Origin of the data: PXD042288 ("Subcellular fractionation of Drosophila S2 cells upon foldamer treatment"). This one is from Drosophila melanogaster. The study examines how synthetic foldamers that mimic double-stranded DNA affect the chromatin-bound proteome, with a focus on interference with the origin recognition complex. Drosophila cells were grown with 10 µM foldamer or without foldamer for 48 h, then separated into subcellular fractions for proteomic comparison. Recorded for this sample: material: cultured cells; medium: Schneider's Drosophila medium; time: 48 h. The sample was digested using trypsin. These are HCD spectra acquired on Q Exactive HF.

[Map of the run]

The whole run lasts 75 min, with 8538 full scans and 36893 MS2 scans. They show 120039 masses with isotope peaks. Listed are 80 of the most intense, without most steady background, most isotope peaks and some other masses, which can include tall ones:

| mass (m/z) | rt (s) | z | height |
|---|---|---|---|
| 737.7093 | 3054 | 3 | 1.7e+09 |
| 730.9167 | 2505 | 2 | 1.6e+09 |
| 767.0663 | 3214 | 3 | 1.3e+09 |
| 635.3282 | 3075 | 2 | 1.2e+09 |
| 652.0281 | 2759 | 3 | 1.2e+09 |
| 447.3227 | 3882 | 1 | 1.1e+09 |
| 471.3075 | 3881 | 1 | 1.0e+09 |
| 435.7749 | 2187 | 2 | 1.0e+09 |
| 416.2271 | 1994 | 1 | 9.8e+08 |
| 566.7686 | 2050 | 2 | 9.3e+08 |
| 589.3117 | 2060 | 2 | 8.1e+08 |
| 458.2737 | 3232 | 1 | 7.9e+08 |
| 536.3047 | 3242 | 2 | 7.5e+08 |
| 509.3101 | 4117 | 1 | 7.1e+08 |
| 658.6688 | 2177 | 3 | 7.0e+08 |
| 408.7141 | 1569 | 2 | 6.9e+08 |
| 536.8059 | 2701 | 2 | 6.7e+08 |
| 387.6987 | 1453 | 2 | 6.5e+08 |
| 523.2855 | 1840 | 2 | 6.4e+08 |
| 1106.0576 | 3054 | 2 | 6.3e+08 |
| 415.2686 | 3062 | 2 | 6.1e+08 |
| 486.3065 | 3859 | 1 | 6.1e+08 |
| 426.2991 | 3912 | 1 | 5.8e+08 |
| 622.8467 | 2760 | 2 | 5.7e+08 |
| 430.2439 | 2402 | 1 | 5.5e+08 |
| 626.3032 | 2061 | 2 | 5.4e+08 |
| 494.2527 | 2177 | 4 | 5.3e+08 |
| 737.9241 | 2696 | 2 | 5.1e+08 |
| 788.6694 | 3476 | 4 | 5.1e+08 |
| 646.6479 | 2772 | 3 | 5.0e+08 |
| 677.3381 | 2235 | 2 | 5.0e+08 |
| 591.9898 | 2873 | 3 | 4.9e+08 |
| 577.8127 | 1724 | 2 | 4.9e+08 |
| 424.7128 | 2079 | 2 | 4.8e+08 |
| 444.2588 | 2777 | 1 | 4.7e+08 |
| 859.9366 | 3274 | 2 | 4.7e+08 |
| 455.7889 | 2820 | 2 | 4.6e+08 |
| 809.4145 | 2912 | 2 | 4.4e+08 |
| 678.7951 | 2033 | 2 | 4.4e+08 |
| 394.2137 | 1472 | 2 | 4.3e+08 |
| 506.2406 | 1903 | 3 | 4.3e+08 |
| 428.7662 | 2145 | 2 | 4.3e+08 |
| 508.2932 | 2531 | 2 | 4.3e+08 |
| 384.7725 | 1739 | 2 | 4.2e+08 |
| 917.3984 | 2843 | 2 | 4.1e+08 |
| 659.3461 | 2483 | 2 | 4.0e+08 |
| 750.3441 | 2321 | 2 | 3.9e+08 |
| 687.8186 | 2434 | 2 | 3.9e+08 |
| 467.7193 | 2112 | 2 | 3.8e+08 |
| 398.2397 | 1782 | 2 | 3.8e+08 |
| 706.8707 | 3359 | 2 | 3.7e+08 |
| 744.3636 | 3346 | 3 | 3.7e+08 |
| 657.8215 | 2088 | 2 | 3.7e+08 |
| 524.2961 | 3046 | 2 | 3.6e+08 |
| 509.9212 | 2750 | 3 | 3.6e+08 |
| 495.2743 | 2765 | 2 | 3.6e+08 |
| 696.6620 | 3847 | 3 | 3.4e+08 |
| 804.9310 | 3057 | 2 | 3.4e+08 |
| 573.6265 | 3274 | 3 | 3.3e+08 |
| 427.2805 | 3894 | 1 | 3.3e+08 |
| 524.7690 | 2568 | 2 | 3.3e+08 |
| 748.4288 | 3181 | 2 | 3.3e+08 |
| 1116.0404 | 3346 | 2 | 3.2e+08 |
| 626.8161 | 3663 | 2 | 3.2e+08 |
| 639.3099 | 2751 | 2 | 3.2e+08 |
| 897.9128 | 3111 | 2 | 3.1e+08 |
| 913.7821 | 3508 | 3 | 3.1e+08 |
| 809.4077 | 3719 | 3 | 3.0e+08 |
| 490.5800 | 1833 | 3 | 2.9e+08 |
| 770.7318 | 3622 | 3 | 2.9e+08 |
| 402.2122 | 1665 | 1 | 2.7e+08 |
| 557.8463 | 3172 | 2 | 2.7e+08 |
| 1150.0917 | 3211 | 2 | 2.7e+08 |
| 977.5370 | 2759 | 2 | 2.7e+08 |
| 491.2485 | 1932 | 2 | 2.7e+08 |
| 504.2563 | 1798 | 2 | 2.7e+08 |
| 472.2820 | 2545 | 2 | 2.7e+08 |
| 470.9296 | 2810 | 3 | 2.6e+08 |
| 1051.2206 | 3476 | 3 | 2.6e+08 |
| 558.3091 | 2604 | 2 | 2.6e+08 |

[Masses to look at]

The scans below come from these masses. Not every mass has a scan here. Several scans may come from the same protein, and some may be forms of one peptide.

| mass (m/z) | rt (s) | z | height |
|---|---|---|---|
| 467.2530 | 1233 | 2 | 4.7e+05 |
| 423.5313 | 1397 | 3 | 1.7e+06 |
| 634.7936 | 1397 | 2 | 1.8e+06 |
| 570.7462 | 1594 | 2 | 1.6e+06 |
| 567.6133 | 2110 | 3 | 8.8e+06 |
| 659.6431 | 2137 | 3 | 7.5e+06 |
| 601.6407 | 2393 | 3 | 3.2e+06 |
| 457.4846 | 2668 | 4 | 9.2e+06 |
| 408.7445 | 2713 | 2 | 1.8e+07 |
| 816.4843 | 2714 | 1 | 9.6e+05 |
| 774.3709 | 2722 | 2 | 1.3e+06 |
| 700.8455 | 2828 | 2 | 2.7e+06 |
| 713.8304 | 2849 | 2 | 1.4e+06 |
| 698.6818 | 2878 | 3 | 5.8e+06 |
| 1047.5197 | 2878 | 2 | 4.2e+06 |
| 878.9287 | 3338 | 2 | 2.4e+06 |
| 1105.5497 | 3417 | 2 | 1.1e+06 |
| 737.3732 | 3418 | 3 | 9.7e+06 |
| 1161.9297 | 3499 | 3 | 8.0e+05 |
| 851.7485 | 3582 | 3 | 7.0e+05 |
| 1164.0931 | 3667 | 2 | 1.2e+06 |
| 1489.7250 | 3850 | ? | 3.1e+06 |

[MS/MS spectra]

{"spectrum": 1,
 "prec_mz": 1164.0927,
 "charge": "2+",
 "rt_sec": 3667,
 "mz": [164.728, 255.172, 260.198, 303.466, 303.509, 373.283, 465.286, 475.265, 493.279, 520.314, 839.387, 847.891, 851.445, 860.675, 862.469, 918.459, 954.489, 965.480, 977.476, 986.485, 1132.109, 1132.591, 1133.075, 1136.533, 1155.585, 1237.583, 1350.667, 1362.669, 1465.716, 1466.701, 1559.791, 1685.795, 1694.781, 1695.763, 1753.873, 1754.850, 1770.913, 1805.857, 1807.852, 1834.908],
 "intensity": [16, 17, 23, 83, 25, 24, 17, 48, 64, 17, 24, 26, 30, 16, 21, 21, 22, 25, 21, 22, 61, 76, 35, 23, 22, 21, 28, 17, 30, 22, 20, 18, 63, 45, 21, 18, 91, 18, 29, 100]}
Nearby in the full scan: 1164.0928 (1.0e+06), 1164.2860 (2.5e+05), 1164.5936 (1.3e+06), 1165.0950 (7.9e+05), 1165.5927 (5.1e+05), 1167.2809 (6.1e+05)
Peptide: unidentified

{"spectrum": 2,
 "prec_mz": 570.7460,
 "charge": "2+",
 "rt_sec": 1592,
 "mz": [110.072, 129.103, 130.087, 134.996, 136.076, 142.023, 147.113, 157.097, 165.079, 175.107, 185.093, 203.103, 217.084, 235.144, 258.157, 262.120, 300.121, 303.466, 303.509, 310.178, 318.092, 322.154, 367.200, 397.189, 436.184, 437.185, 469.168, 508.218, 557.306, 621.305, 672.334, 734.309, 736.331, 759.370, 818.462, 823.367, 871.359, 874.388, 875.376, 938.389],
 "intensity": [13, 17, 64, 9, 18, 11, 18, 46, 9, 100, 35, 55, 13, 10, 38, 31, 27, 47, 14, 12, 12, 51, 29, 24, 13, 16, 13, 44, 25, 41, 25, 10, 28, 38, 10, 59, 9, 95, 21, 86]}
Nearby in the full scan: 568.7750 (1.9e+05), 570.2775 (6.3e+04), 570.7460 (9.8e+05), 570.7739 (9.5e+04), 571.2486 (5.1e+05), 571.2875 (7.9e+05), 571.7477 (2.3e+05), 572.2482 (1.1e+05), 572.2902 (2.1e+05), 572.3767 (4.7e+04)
Peptide: TTDSDLADM[Oxidation]R
Confidence in the match: almost certain, 99%
From: Bifunctional purine biosynthesis protein ATIC (BEST:GH11240, Q9VC18)
Marked peaks: 175.107 -> a2, 185.093 -> b2-H2O, 203.103 -> b2, 217.084 -> int. TD, 258.157 -> y2-CH4SO, 300.121 -> b3-H2O, 318.092 -> int. DSD, 322.154 -> y2, 437.185 -> y3, 508.218 -> y4, 557.306 -> y5-CH4SO, 621.305 -> y5, 672.334 -> y6-CH4SO, 736.331 -> y6, 823.367 -> y7, 874.388 -> y8-CH4SO, 938.389 -> y8

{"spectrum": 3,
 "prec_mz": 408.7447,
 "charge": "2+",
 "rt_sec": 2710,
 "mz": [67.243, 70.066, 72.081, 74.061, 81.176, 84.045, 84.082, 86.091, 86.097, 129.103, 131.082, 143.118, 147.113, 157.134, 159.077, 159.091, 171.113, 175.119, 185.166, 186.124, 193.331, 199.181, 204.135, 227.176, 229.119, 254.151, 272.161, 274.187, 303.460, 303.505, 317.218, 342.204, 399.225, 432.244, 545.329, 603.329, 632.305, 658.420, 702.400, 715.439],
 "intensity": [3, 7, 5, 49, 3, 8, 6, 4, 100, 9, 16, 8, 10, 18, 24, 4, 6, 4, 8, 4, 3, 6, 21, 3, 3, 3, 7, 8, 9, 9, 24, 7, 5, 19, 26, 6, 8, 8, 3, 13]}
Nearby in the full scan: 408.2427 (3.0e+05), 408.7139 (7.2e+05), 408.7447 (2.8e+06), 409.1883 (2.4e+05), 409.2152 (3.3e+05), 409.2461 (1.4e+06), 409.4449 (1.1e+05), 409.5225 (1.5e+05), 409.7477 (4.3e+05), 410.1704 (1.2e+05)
Peptide: TGLLDLGK
Confidence in the match: almost certain, 99%
From: Bifunctional purine biosynthesis protein ATIC (BEST:GH11240, Q9VC18)
Marked peaks: 74.061 -> a1, 84.082 -> Imm-K-NH3, 86.097 -> Imm-L/I, 129.103 -> y1-H2O, 131.082 -> a2, 143.118 -> int. GL-CO, 147.113 -> y1, 159.077 -> b2, 171.113 -> int. GL, 186.124 -> y2-H2O, 199.181 -> int. LL-CO, 204.135 -> y2, 227.176 -> int. LL, 229.119 -> int. LD, 254.151 -> b3-H2O, 272.161 -> b3, 317.218 -> y3, 342.204 -> int. LLD, 399.225 -> int. GLLD, 432.244 -> y4, 545.329 -> y5, 658.420 -> y6, 715.439 -> y7

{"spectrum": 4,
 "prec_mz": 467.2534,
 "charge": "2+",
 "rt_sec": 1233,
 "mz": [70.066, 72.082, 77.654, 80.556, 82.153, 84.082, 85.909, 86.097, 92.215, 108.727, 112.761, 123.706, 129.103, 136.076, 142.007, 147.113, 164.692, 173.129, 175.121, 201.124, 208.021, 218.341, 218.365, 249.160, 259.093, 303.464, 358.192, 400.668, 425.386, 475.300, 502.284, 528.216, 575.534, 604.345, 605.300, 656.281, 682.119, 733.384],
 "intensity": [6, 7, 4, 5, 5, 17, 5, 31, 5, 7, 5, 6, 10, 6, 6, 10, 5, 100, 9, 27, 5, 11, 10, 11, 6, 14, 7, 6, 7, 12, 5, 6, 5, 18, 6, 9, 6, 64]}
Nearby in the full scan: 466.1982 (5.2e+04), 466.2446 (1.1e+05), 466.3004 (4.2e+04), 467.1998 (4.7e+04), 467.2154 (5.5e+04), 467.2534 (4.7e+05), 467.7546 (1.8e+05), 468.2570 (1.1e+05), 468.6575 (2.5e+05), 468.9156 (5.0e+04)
Peptide: SIEEATRK
Confidence in the match: more likely than not, 80%
From: Nedd8-activating enzyme E1 catalytic subunit (Uba3, Q9V6U8), if the peptide is right
Marked peaks: 84.082 -> Imm-K-NH3, 86.097 -> Imm-L/I, 129.103 -> y1-H2O, 147.113 -> y1, 173.129 -> a2, 201.124 -> b2, 259.093 -> int. EE, 358.192 -> y6-H2O++, 475.300 -> y4, 604.345 -> y5, 733.384 -> y6

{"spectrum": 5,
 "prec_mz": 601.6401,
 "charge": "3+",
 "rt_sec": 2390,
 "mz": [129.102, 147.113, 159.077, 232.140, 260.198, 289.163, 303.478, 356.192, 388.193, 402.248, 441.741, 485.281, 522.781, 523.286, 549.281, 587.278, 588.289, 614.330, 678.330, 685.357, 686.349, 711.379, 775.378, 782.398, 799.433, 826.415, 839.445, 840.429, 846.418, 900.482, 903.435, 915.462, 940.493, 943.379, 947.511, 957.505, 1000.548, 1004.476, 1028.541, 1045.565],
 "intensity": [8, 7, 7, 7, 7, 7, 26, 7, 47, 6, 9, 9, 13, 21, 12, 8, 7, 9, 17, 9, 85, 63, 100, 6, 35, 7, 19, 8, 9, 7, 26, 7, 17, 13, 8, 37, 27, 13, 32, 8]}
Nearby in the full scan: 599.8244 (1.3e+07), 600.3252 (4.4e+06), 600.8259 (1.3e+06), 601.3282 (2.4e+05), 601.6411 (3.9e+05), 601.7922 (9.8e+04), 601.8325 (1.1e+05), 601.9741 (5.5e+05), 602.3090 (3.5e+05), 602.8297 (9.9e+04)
Peptide: VRDVSEITGAPEM[Oxidation]LGGR
Confidence in the match: almost certain, 99%
From: Bifunctional purine biosynthesis protein ATIC (BEST:GH11240, Q9VC18)
Marked peaks: 159.077 -> int. TG, 232.140 -> y2, 289.163 -> y3, 356.192 -> y7-CH4SO++, 388.193 -> y7++, 402.248 -> y4, 441.741 -> b8-H2O++, 549.281 -> y5, 614.330 -> y6-CH4SO, 678.330 -> y6, 686.349 -> b6, 711.379 -> y7-CH4SO, 775.378 -> y7, 782.398 -> b7-NH3, 799.433 -> b7, 839.445 -> y9-CH4SO, 846.418 -> y8, 900.482 -> b8, 903.435 -> y9, 940.493 -> y10-CH4SO, 957.505 -> b9, 1000.548 -> a10, 1004.476 -> y10, 1028.541 -> b10

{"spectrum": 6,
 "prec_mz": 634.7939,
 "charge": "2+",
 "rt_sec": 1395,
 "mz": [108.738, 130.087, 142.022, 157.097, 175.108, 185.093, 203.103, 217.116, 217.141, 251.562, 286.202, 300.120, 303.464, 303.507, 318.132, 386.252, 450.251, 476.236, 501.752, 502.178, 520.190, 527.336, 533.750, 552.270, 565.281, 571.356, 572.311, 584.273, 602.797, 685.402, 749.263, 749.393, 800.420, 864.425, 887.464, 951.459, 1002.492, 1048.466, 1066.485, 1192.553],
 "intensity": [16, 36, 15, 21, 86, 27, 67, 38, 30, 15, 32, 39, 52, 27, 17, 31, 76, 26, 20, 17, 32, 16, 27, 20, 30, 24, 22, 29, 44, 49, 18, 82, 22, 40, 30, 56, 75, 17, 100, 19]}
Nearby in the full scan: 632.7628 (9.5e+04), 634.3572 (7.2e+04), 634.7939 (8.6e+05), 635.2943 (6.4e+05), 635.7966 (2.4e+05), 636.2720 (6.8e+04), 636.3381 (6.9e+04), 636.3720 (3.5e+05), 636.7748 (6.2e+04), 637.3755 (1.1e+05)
Against scan 2, the neutral mass is about 128.10 Da heavier. The peaks in common include that scan's b2. Moved by the same mass: that scan's y2 to 450.251 (y3 here), y3 to 565.281 (y4 here), y5 to 749.393 (y6 here), y6 to 864.425 (y7 here), y7 to 951.459 (y8 here).
Peptide: TTDSDLADM[Oxidation]RK
Confidence in the match: almost certain, 99%
From: Bifunctional purine biosynthesis protein ATIC (BEST:GH11240, Q9VC18)
Marked peaks: 130.087 -> y1-NH3, 175.108 -> a2, 185.093 -> b2-H2O, 203.103 -> b2, 300.120 -> b3-H2O, 318.132 -> b3, 386.252 -> y3-CH4SO, 450.251 -> y3, 476.236 -> y8++, 502.178 -> b5-H2O, 520.190 -> b5, 533.750 -> y9++, 552.270 -> y10-CH4SO++, 565.281 -> y4, 584.273 -> y10++, 602.797 -> precursor-CH4SO++, 685.402 -> y6-CH4SO, 749.393 -> y6, 864.425 -> y7, 887.464 -> y8-CH4SO, 951.459 -> y8, 1002.492 -> y9-CH4SO, 1048.466 -> y9-H2O, 1066.485 -> y9

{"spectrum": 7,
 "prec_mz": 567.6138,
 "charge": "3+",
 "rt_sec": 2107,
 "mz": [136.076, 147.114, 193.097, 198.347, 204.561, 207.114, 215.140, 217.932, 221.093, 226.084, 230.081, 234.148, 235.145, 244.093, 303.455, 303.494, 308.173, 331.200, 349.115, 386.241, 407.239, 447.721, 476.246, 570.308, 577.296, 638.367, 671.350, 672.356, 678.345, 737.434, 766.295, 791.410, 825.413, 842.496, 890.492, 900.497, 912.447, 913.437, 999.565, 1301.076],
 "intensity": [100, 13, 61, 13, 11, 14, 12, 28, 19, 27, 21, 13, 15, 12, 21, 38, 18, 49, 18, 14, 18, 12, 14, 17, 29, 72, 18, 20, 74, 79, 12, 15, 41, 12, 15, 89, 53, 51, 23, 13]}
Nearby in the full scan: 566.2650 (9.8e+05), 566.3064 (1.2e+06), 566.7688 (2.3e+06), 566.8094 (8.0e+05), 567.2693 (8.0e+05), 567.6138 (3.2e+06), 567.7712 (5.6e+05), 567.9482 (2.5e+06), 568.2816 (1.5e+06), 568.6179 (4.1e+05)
Peptide: not identified
Several fragments fit a peptide of similar m/z: GYSFTTTAER/2 at m/z 566.77, with 221.093 -> b2, 476.246 -> y4, 577.296 -> y5, 678.345 -> y6, 825.413 -> y7, 912.447 -> y8

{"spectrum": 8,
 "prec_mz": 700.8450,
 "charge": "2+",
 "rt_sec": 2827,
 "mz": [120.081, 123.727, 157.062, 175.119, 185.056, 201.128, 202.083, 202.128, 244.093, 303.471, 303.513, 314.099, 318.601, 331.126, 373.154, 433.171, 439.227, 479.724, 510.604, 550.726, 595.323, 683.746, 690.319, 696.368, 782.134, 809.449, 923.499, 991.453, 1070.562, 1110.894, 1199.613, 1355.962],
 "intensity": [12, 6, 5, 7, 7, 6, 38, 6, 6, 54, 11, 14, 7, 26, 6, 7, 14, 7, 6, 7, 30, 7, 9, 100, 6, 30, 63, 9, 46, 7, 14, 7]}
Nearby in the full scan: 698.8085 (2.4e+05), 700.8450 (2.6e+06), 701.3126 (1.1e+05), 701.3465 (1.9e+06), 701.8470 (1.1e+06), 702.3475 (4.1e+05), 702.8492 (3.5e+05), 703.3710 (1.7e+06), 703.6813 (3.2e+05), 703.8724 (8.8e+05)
Peptide: SNEFNITGVTYR
Confidence in the match: almost certain, 99%
From: Nedd8-activating enzyme E1 catalytic subunit (Uba3, Q9V6U8)
Marked peaks: 120.081 -> Imm-F, 175.119 -> y1, 185.056 -> b2-NH3, 202.083 -> b2, 244.093 -> int. NE, 314.099 -> b3-NH3, 331.126 -> b3, 439.227 -> y3, 595.323 -> y5, 696.368 -> y6, 809.449 -> y7, 923.499 -> y8, 1070.562 -> y9, 1199.613 -> y10

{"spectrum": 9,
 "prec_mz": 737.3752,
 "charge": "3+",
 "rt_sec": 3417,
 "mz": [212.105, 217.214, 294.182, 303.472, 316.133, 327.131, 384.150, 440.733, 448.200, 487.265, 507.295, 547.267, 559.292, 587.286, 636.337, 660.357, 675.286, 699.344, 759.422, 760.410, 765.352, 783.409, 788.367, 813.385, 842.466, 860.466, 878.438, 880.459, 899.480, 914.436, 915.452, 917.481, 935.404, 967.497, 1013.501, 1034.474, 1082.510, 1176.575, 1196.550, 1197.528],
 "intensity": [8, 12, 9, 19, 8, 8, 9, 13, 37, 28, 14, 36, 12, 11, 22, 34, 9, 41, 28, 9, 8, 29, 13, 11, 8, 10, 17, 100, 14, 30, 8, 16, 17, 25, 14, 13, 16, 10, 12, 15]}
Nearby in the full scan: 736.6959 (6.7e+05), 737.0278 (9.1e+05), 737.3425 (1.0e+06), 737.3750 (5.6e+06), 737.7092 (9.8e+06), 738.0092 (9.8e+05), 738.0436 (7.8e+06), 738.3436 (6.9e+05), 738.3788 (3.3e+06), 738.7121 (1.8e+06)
Peptide: YFHVIVTGPNDSPFEGGVFK
Confidence in the match: highly likely, 90%
From: Ubiquitin-conjugating enzyme E2 N (ben, P35128)
Marked peaks: 212.105 -> int. PN, 294.182 -> y2, 327.131 -> int. PND, 384.150 -> int. GPND, 440.733 -> y8++, 448.200 -> b3, 507.295 -> y5, 547.267 -> b4, 587.286 -> int. PFEGGV, 636.337 -> y6, 660.357 -> b5, 759.422 -> b6, 783.409 -> y7, 842.466 -> b7-H2O, 860.466 -> b7, 880.459 -> y8, 899.480 -> b8-H2O, 917.481 -> b8, 967.497 -> y9, 1082.510 -> y10, 1196.550 -> y11

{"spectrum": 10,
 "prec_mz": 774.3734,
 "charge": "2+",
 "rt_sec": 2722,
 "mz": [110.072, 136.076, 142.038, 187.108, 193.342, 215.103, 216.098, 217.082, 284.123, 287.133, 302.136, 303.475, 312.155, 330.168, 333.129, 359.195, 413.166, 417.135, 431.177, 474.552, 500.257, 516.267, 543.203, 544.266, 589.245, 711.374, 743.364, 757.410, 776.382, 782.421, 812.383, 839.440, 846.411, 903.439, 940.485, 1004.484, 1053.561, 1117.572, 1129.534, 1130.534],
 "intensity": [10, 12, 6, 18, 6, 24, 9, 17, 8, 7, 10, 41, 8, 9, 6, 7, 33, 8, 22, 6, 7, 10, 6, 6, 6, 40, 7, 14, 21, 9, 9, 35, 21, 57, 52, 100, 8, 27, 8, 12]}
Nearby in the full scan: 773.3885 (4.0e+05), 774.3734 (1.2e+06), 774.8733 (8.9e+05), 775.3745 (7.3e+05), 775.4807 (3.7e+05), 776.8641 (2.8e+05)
Compared with scan 5, this peptide measures about 255.17 Da lighter. Shared peaks include that scan's y8, y9 and y10. Moved by the same mass: scan 5's b6 to 431.177 (b4 here), b7 to 544.266 (b5 here).
Peptide: DVSEITGAPEM[Oxidation]LGGR
Confidence in the match: highly likely, 90%
From: Bifunctional purine biosynthesis protein ATIC (BEST:GH11240, Q9VC18)
Marked peaks: 187.108 -> a2, 215.103 -> b2, 217.082 -> int. SE, 284.123 -> b3-H2O, 302.136 -> b3, 312.155 -> int. SEI-H2O, 330.168 -> int. SEI, 413.166 -> b4-H2O, 431.177 -> b4, 516.267 -> a5, 544.266 -> b5, 782.421 -> y8-CH4SO, 839.440 -> y9-CH4SO, 846.411 -> y8, 903.439 -> y9, 940.485 -> y10-CH4SO, 1004.484 -> y10, 1117.572 -> y11

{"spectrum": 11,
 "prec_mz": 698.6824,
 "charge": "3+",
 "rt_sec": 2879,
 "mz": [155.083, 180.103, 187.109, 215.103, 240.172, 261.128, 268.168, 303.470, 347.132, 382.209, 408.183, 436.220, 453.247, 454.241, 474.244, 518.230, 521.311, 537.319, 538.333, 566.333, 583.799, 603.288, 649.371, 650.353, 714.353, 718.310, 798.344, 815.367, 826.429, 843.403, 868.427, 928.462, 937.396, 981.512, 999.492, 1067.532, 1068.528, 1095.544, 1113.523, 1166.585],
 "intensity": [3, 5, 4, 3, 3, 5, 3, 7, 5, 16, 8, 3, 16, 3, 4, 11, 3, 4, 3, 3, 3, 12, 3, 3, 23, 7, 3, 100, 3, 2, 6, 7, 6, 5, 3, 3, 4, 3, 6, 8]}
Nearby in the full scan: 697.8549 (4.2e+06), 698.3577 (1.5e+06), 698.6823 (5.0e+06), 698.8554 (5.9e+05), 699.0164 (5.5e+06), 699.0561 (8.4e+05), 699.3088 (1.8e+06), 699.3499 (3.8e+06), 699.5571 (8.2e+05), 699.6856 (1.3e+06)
Peptide: LM[Oxidation]QEPVPGINAIPDENNAR
Confidence in the match: almost certain, 99%
From: Ubiquitin-conjugating enzyme E2 N (ben, P35128)
Marked peaks: 155.083 -> int. PG, 261.128 -> b2, 268.168 -> int. PGI, 382.209 -> int. PGIN, 408.183 -> y7++, 453.247 -> int. PGINA, 474.244 -> y4, 518.230 -> b4, 566.333 -> int. PGINAI, 603.288 -> y5, 650.353 -> b6-CH4SO, 714.353 -> b6, 718.310 -> y6, 798.344 -> y7-NH3, 815.367 -> y7, 868.427 -> b8, 928.462 -> y8, 981.512 -> b9, 999.492 -> y9, 1095.544 -> b10, 1113.523 -> y10, 1166.585 -> b11

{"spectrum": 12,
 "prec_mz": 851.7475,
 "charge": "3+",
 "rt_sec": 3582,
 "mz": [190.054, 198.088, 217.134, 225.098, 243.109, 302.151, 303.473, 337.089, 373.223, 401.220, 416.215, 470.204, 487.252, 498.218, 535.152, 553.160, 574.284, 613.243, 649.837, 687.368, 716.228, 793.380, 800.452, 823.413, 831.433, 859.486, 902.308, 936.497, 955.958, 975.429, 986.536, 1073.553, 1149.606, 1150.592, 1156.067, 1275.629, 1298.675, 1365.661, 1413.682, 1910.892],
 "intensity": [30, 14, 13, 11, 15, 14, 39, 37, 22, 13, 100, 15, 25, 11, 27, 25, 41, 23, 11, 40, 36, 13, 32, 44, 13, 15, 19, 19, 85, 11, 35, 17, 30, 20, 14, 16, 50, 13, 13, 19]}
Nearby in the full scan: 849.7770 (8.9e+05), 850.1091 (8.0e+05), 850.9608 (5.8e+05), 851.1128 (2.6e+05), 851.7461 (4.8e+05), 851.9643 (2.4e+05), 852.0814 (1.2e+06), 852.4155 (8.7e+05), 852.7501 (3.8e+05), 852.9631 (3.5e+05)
Peptide: QNPFGVPLDGDDPQHIGWIYER
Confidence in the match: highly likely, 90%
From: Nedd8-activating enzyme E1 catalytic subunit (Uba3, Q9V6U8)
Marked peaks: 225.098 -> b2-H2O, 243.109 -> b2, 302.151 -> int. PFG, 401.220 -> int. PFGV, 470.204 -> b4-NH3, 498.218 -> int. PLDGD, 649.837 -> y10++, 793.380 -> y13++, 823.413 -> y6, 936.497 -> y7, 955.958 -> y16++, 1073.553 -> y8, 1156.067 -> y20++, 1298.675 -> y10, 1413.682 -> y11, 1910.892 -> y16

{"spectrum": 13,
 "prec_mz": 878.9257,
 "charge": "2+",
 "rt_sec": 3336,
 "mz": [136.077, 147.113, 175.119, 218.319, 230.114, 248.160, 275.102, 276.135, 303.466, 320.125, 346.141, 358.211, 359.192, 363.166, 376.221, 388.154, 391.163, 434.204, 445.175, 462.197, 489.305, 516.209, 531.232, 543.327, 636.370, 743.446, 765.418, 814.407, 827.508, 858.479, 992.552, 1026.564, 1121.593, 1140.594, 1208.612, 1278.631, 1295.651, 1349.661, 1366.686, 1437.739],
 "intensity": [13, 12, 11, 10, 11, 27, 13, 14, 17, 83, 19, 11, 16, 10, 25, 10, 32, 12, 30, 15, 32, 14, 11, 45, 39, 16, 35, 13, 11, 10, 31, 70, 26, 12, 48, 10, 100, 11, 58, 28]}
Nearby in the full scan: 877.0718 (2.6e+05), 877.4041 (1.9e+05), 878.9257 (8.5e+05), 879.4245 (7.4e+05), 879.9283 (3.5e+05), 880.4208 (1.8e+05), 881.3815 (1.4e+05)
Peptide: DGFAASSENLEFLQTK
Confidence in the match: almost certain, 99%
From: Nedd8-activating enzyme E1 catalytic subunit (Uba3, Q9V6U8)
Marked peaks: 147.113 -> y1, 230.114 -> int. QT, 248.160 -> y2, 276.135 -> int. GFA, 320.125 -> b3, 358.211 -> y3-H2O, 359.192 -> y3-NH3, 363.166 -> a4, 376.221 -> y3, 391.163 -> b4, 434.204 -> a5, 462.197 -> b5, 489.305 -> y4, 636.370 -> y5, 765.418 -> y6, 992.552 -> y8, 1121.593 -> y9, 1208.612 -> y10, 1278.631 -> y11-NH3, 1295.651 -> y11, 1349.661 -> y12-NH3, 1366.686 -> y12, 1437.739 -> y13

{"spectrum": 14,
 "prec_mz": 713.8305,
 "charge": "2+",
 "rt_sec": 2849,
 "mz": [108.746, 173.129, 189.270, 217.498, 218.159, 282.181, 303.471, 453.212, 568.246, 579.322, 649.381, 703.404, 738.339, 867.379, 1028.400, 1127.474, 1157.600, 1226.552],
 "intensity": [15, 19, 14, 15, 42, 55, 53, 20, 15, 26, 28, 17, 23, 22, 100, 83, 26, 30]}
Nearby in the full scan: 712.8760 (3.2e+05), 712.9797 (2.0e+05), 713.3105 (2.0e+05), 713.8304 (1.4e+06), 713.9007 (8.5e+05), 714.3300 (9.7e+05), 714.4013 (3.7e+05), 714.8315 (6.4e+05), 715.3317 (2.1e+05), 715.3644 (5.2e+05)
Peptide: VTVVC[+58.0055]EAVDYDR
Confidence in the match: highly likely, 90%
From: Bifunctional purine biosynthesis protein ATIC (BEST:GH11240, Q9VC18)
Marked peaks: 173.129 -> a2, 282.181 -> b3-H2O, 453.212 -> y3, 568.246 -> y4, 738.339 -> y6, 867.379 -> y7, 1028.400 -> y8, 1127.474 -> y9, 1226.552 -> y10

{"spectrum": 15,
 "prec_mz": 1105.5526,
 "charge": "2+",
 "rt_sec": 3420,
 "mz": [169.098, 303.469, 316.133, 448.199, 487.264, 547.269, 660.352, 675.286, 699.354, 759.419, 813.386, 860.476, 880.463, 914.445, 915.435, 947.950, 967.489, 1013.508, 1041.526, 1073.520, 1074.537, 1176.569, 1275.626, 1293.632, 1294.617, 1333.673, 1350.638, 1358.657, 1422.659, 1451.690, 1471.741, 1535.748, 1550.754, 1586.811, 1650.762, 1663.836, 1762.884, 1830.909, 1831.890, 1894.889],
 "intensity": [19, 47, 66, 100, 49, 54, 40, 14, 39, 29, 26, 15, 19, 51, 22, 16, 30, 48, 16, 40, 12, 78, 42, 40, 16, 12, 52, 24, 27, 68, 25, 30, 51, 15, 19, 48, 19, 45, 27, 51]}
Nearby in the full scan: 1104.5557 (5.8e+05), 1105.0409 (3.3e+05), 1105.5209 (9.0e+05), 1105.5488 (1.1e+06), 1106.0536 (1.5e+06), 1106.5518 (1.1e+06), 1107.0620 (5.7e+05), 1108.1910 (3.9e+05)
The same neutral mass as scan 9, at another charge and at about the same time. Recurring here: scan 9's b3, b4, b5, b6, b7, y8 and y9.
Peptide: YFHVIVTGPNDSPFEGGVFK
Confidence in the match: highly likely, 90%
From: Ubiquitin-conjugating enzyme E2 N (ben, P35128)
Marked peaks: 448.199 -> b3, 547.269 -> b4, 660.352 -> b5, 759.419 -> b6, 860.476 -> b7, 880.463 -> y8, 967.489 -> y9, 1275.626 -> y12-H2O, 1293.632 -> y12, 1350.638 -> y13, 1451.690 -> y14, 1550.754 -> y15, 1663.836 -> y16, 1762.884 -> y17

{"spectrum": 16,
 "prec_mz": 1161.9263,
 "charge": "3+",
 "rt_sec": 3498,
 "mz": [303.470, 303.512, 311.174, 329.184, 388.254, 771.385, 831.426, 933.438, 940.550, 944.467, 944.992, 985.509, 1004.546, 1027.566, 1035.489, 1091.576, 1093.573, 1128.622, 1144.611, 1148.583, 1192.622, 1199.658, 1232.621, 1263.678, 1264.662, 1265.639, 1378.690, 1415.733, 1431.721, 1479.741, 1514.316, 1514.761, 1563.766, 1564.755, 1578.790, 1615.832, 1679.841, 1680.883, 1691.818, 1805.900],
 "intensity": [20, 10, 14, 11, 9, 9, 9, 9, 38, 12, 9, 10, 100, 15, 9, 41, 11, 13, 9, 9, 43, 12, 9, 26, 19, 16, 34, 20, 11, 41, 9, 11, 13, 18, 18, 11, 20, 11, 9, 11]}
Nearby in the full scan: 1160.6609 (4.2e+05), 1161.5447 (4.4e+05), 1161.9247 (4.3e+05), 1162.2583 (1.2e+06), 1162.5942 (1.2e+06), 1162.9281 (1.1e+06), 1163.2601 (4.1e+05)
Peptide: NLTQSLGELGLHDGQQLTVTDATSPSAM[Oxidation]TLQLK
Confidence in the match: highly likely, 90%
From: Nedd8-activating enzyme E1 catalytic subunit (Uba3, Q9V6U8)
Marked peaks: 311.174 -> b3-H2O, 329.184 -> b3, 388.254 -> y3, 831.426 -> y16-H2O++, 944.467 -> b18-H2O++, 944.992 -> b18-NH3++, 1004.546 -> y9, 1091.576 -> y10, 1128.622 -> y11-CH4SO, 1192.622 -> y11, 1199.658 -> y12-CH4SO, 1263.678 -> b12, 1378.690 -> b13, 1415.733 -> y14-CH4SO, 1479.741 -> y14, 1563.766 -> b15, 1578.790 -> y15, 1679.841 -> y16, 1691.818 -> b16

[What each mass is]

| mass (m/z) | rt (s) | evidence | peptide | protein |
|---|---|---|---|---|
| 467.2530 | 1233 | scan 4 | SIEEATRK (uncertain) | Uba3, if the peptide is right |
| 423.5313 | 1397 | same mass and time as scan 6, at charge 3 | TTDSDLADM[Oxidation]RK | Bifunctional purine biosynthesis protein ATIC (Q9VC18) |
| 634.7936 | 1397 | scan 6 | TTDSDLADM[Oxidation]RK | Bifunctional purine biosynthesis protein ATIC (Q9VC18) |
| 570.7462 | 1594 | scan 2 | TTDSDLADM[Oxidation]R | Bifunctional purine biosynthesis protein ATIC (Q9VC18) |
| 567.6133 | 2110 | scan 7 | not assigned | - |
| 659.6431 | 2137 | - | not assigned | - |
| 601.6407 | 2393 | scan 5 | VRDVSEITGAPEM[Oxidation]LGGR | Bifunctional purine biosynthesis protein ATIC (Q9VC18) |
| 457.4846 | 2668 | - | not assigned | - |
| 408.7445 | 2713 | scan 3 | TGLLDLGK | Bifunctional purine biosynthesis protein ATIC (Q9VC18) |
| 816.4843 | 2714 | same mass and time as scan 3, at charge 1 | TGLLDLGK | Bifunctional purine biosynthesis protein ATIC (Q9VC18) |
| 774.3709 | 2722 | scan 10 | DVSEITGAPEM[Oxidation]LGGR | Bifunctional purine biosynthesis protein ATIC (Q9VC18) |
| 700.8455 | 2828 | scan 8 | SNEFNITGVTYR | Uba3 |
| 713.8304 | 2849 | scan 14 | VTVVC[+58.0055]EAVDYDR | Bifunctional purine biosynthesis protein ATIC (Q9VC18) |
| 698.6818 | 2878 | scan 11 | LM[Oxidation]QEPVPGINAIPDENNAR | ben |
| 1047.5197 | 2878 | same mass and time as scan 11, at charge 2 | LM[Oxidation]QEPVPGINAIPDENNAR | ben |
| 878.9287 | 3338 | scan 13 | DGFAASSENLEFLQTK | Uba3 |
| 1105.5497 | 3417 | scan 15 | YFHVIVTGPNDSPFEGGVFK | ben |
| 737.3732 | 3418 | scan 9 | YFHVIVTGPNDSPFEGGVFK | ben |
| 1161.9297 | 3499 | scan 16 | NLTQSLGELGLHDGQQLTVTDATSPSAM[Oxidation]TLQLK | Uba3 |
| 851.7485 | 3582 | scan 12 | QNPFGVPLDGDDPQHIGWIYER | Uba3 |
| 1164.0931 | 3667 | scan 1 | not assigned | - |
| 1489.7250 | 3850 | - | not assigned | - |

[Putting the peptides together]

- Scans 2, 3, 5, 6, 10 and 14: 6 peptides of Bifunctional purine biosynthesis protein ATIC (BEST:GH11240, Q9VC18). These scans cover residues 15-22, 48-64, 80-90 and 142-153 of its 590 residues.
- Scans 8, 12, 13 and 16: 4 peptides of Nedd8-activating enzyme E1 catalytic subunit (Uba3, Q9V6U8). These scans cover residues 33-48, 241-262, 267-278 and 409-441 of its 450 residues. Scan 4 may belong here too.
- Scans 9, 11 and 15: 2 peptides of Ubiquitin-conjugating enzyme E2 N (ben, P35128). These scans cover residues 15-53 of its 151 residues.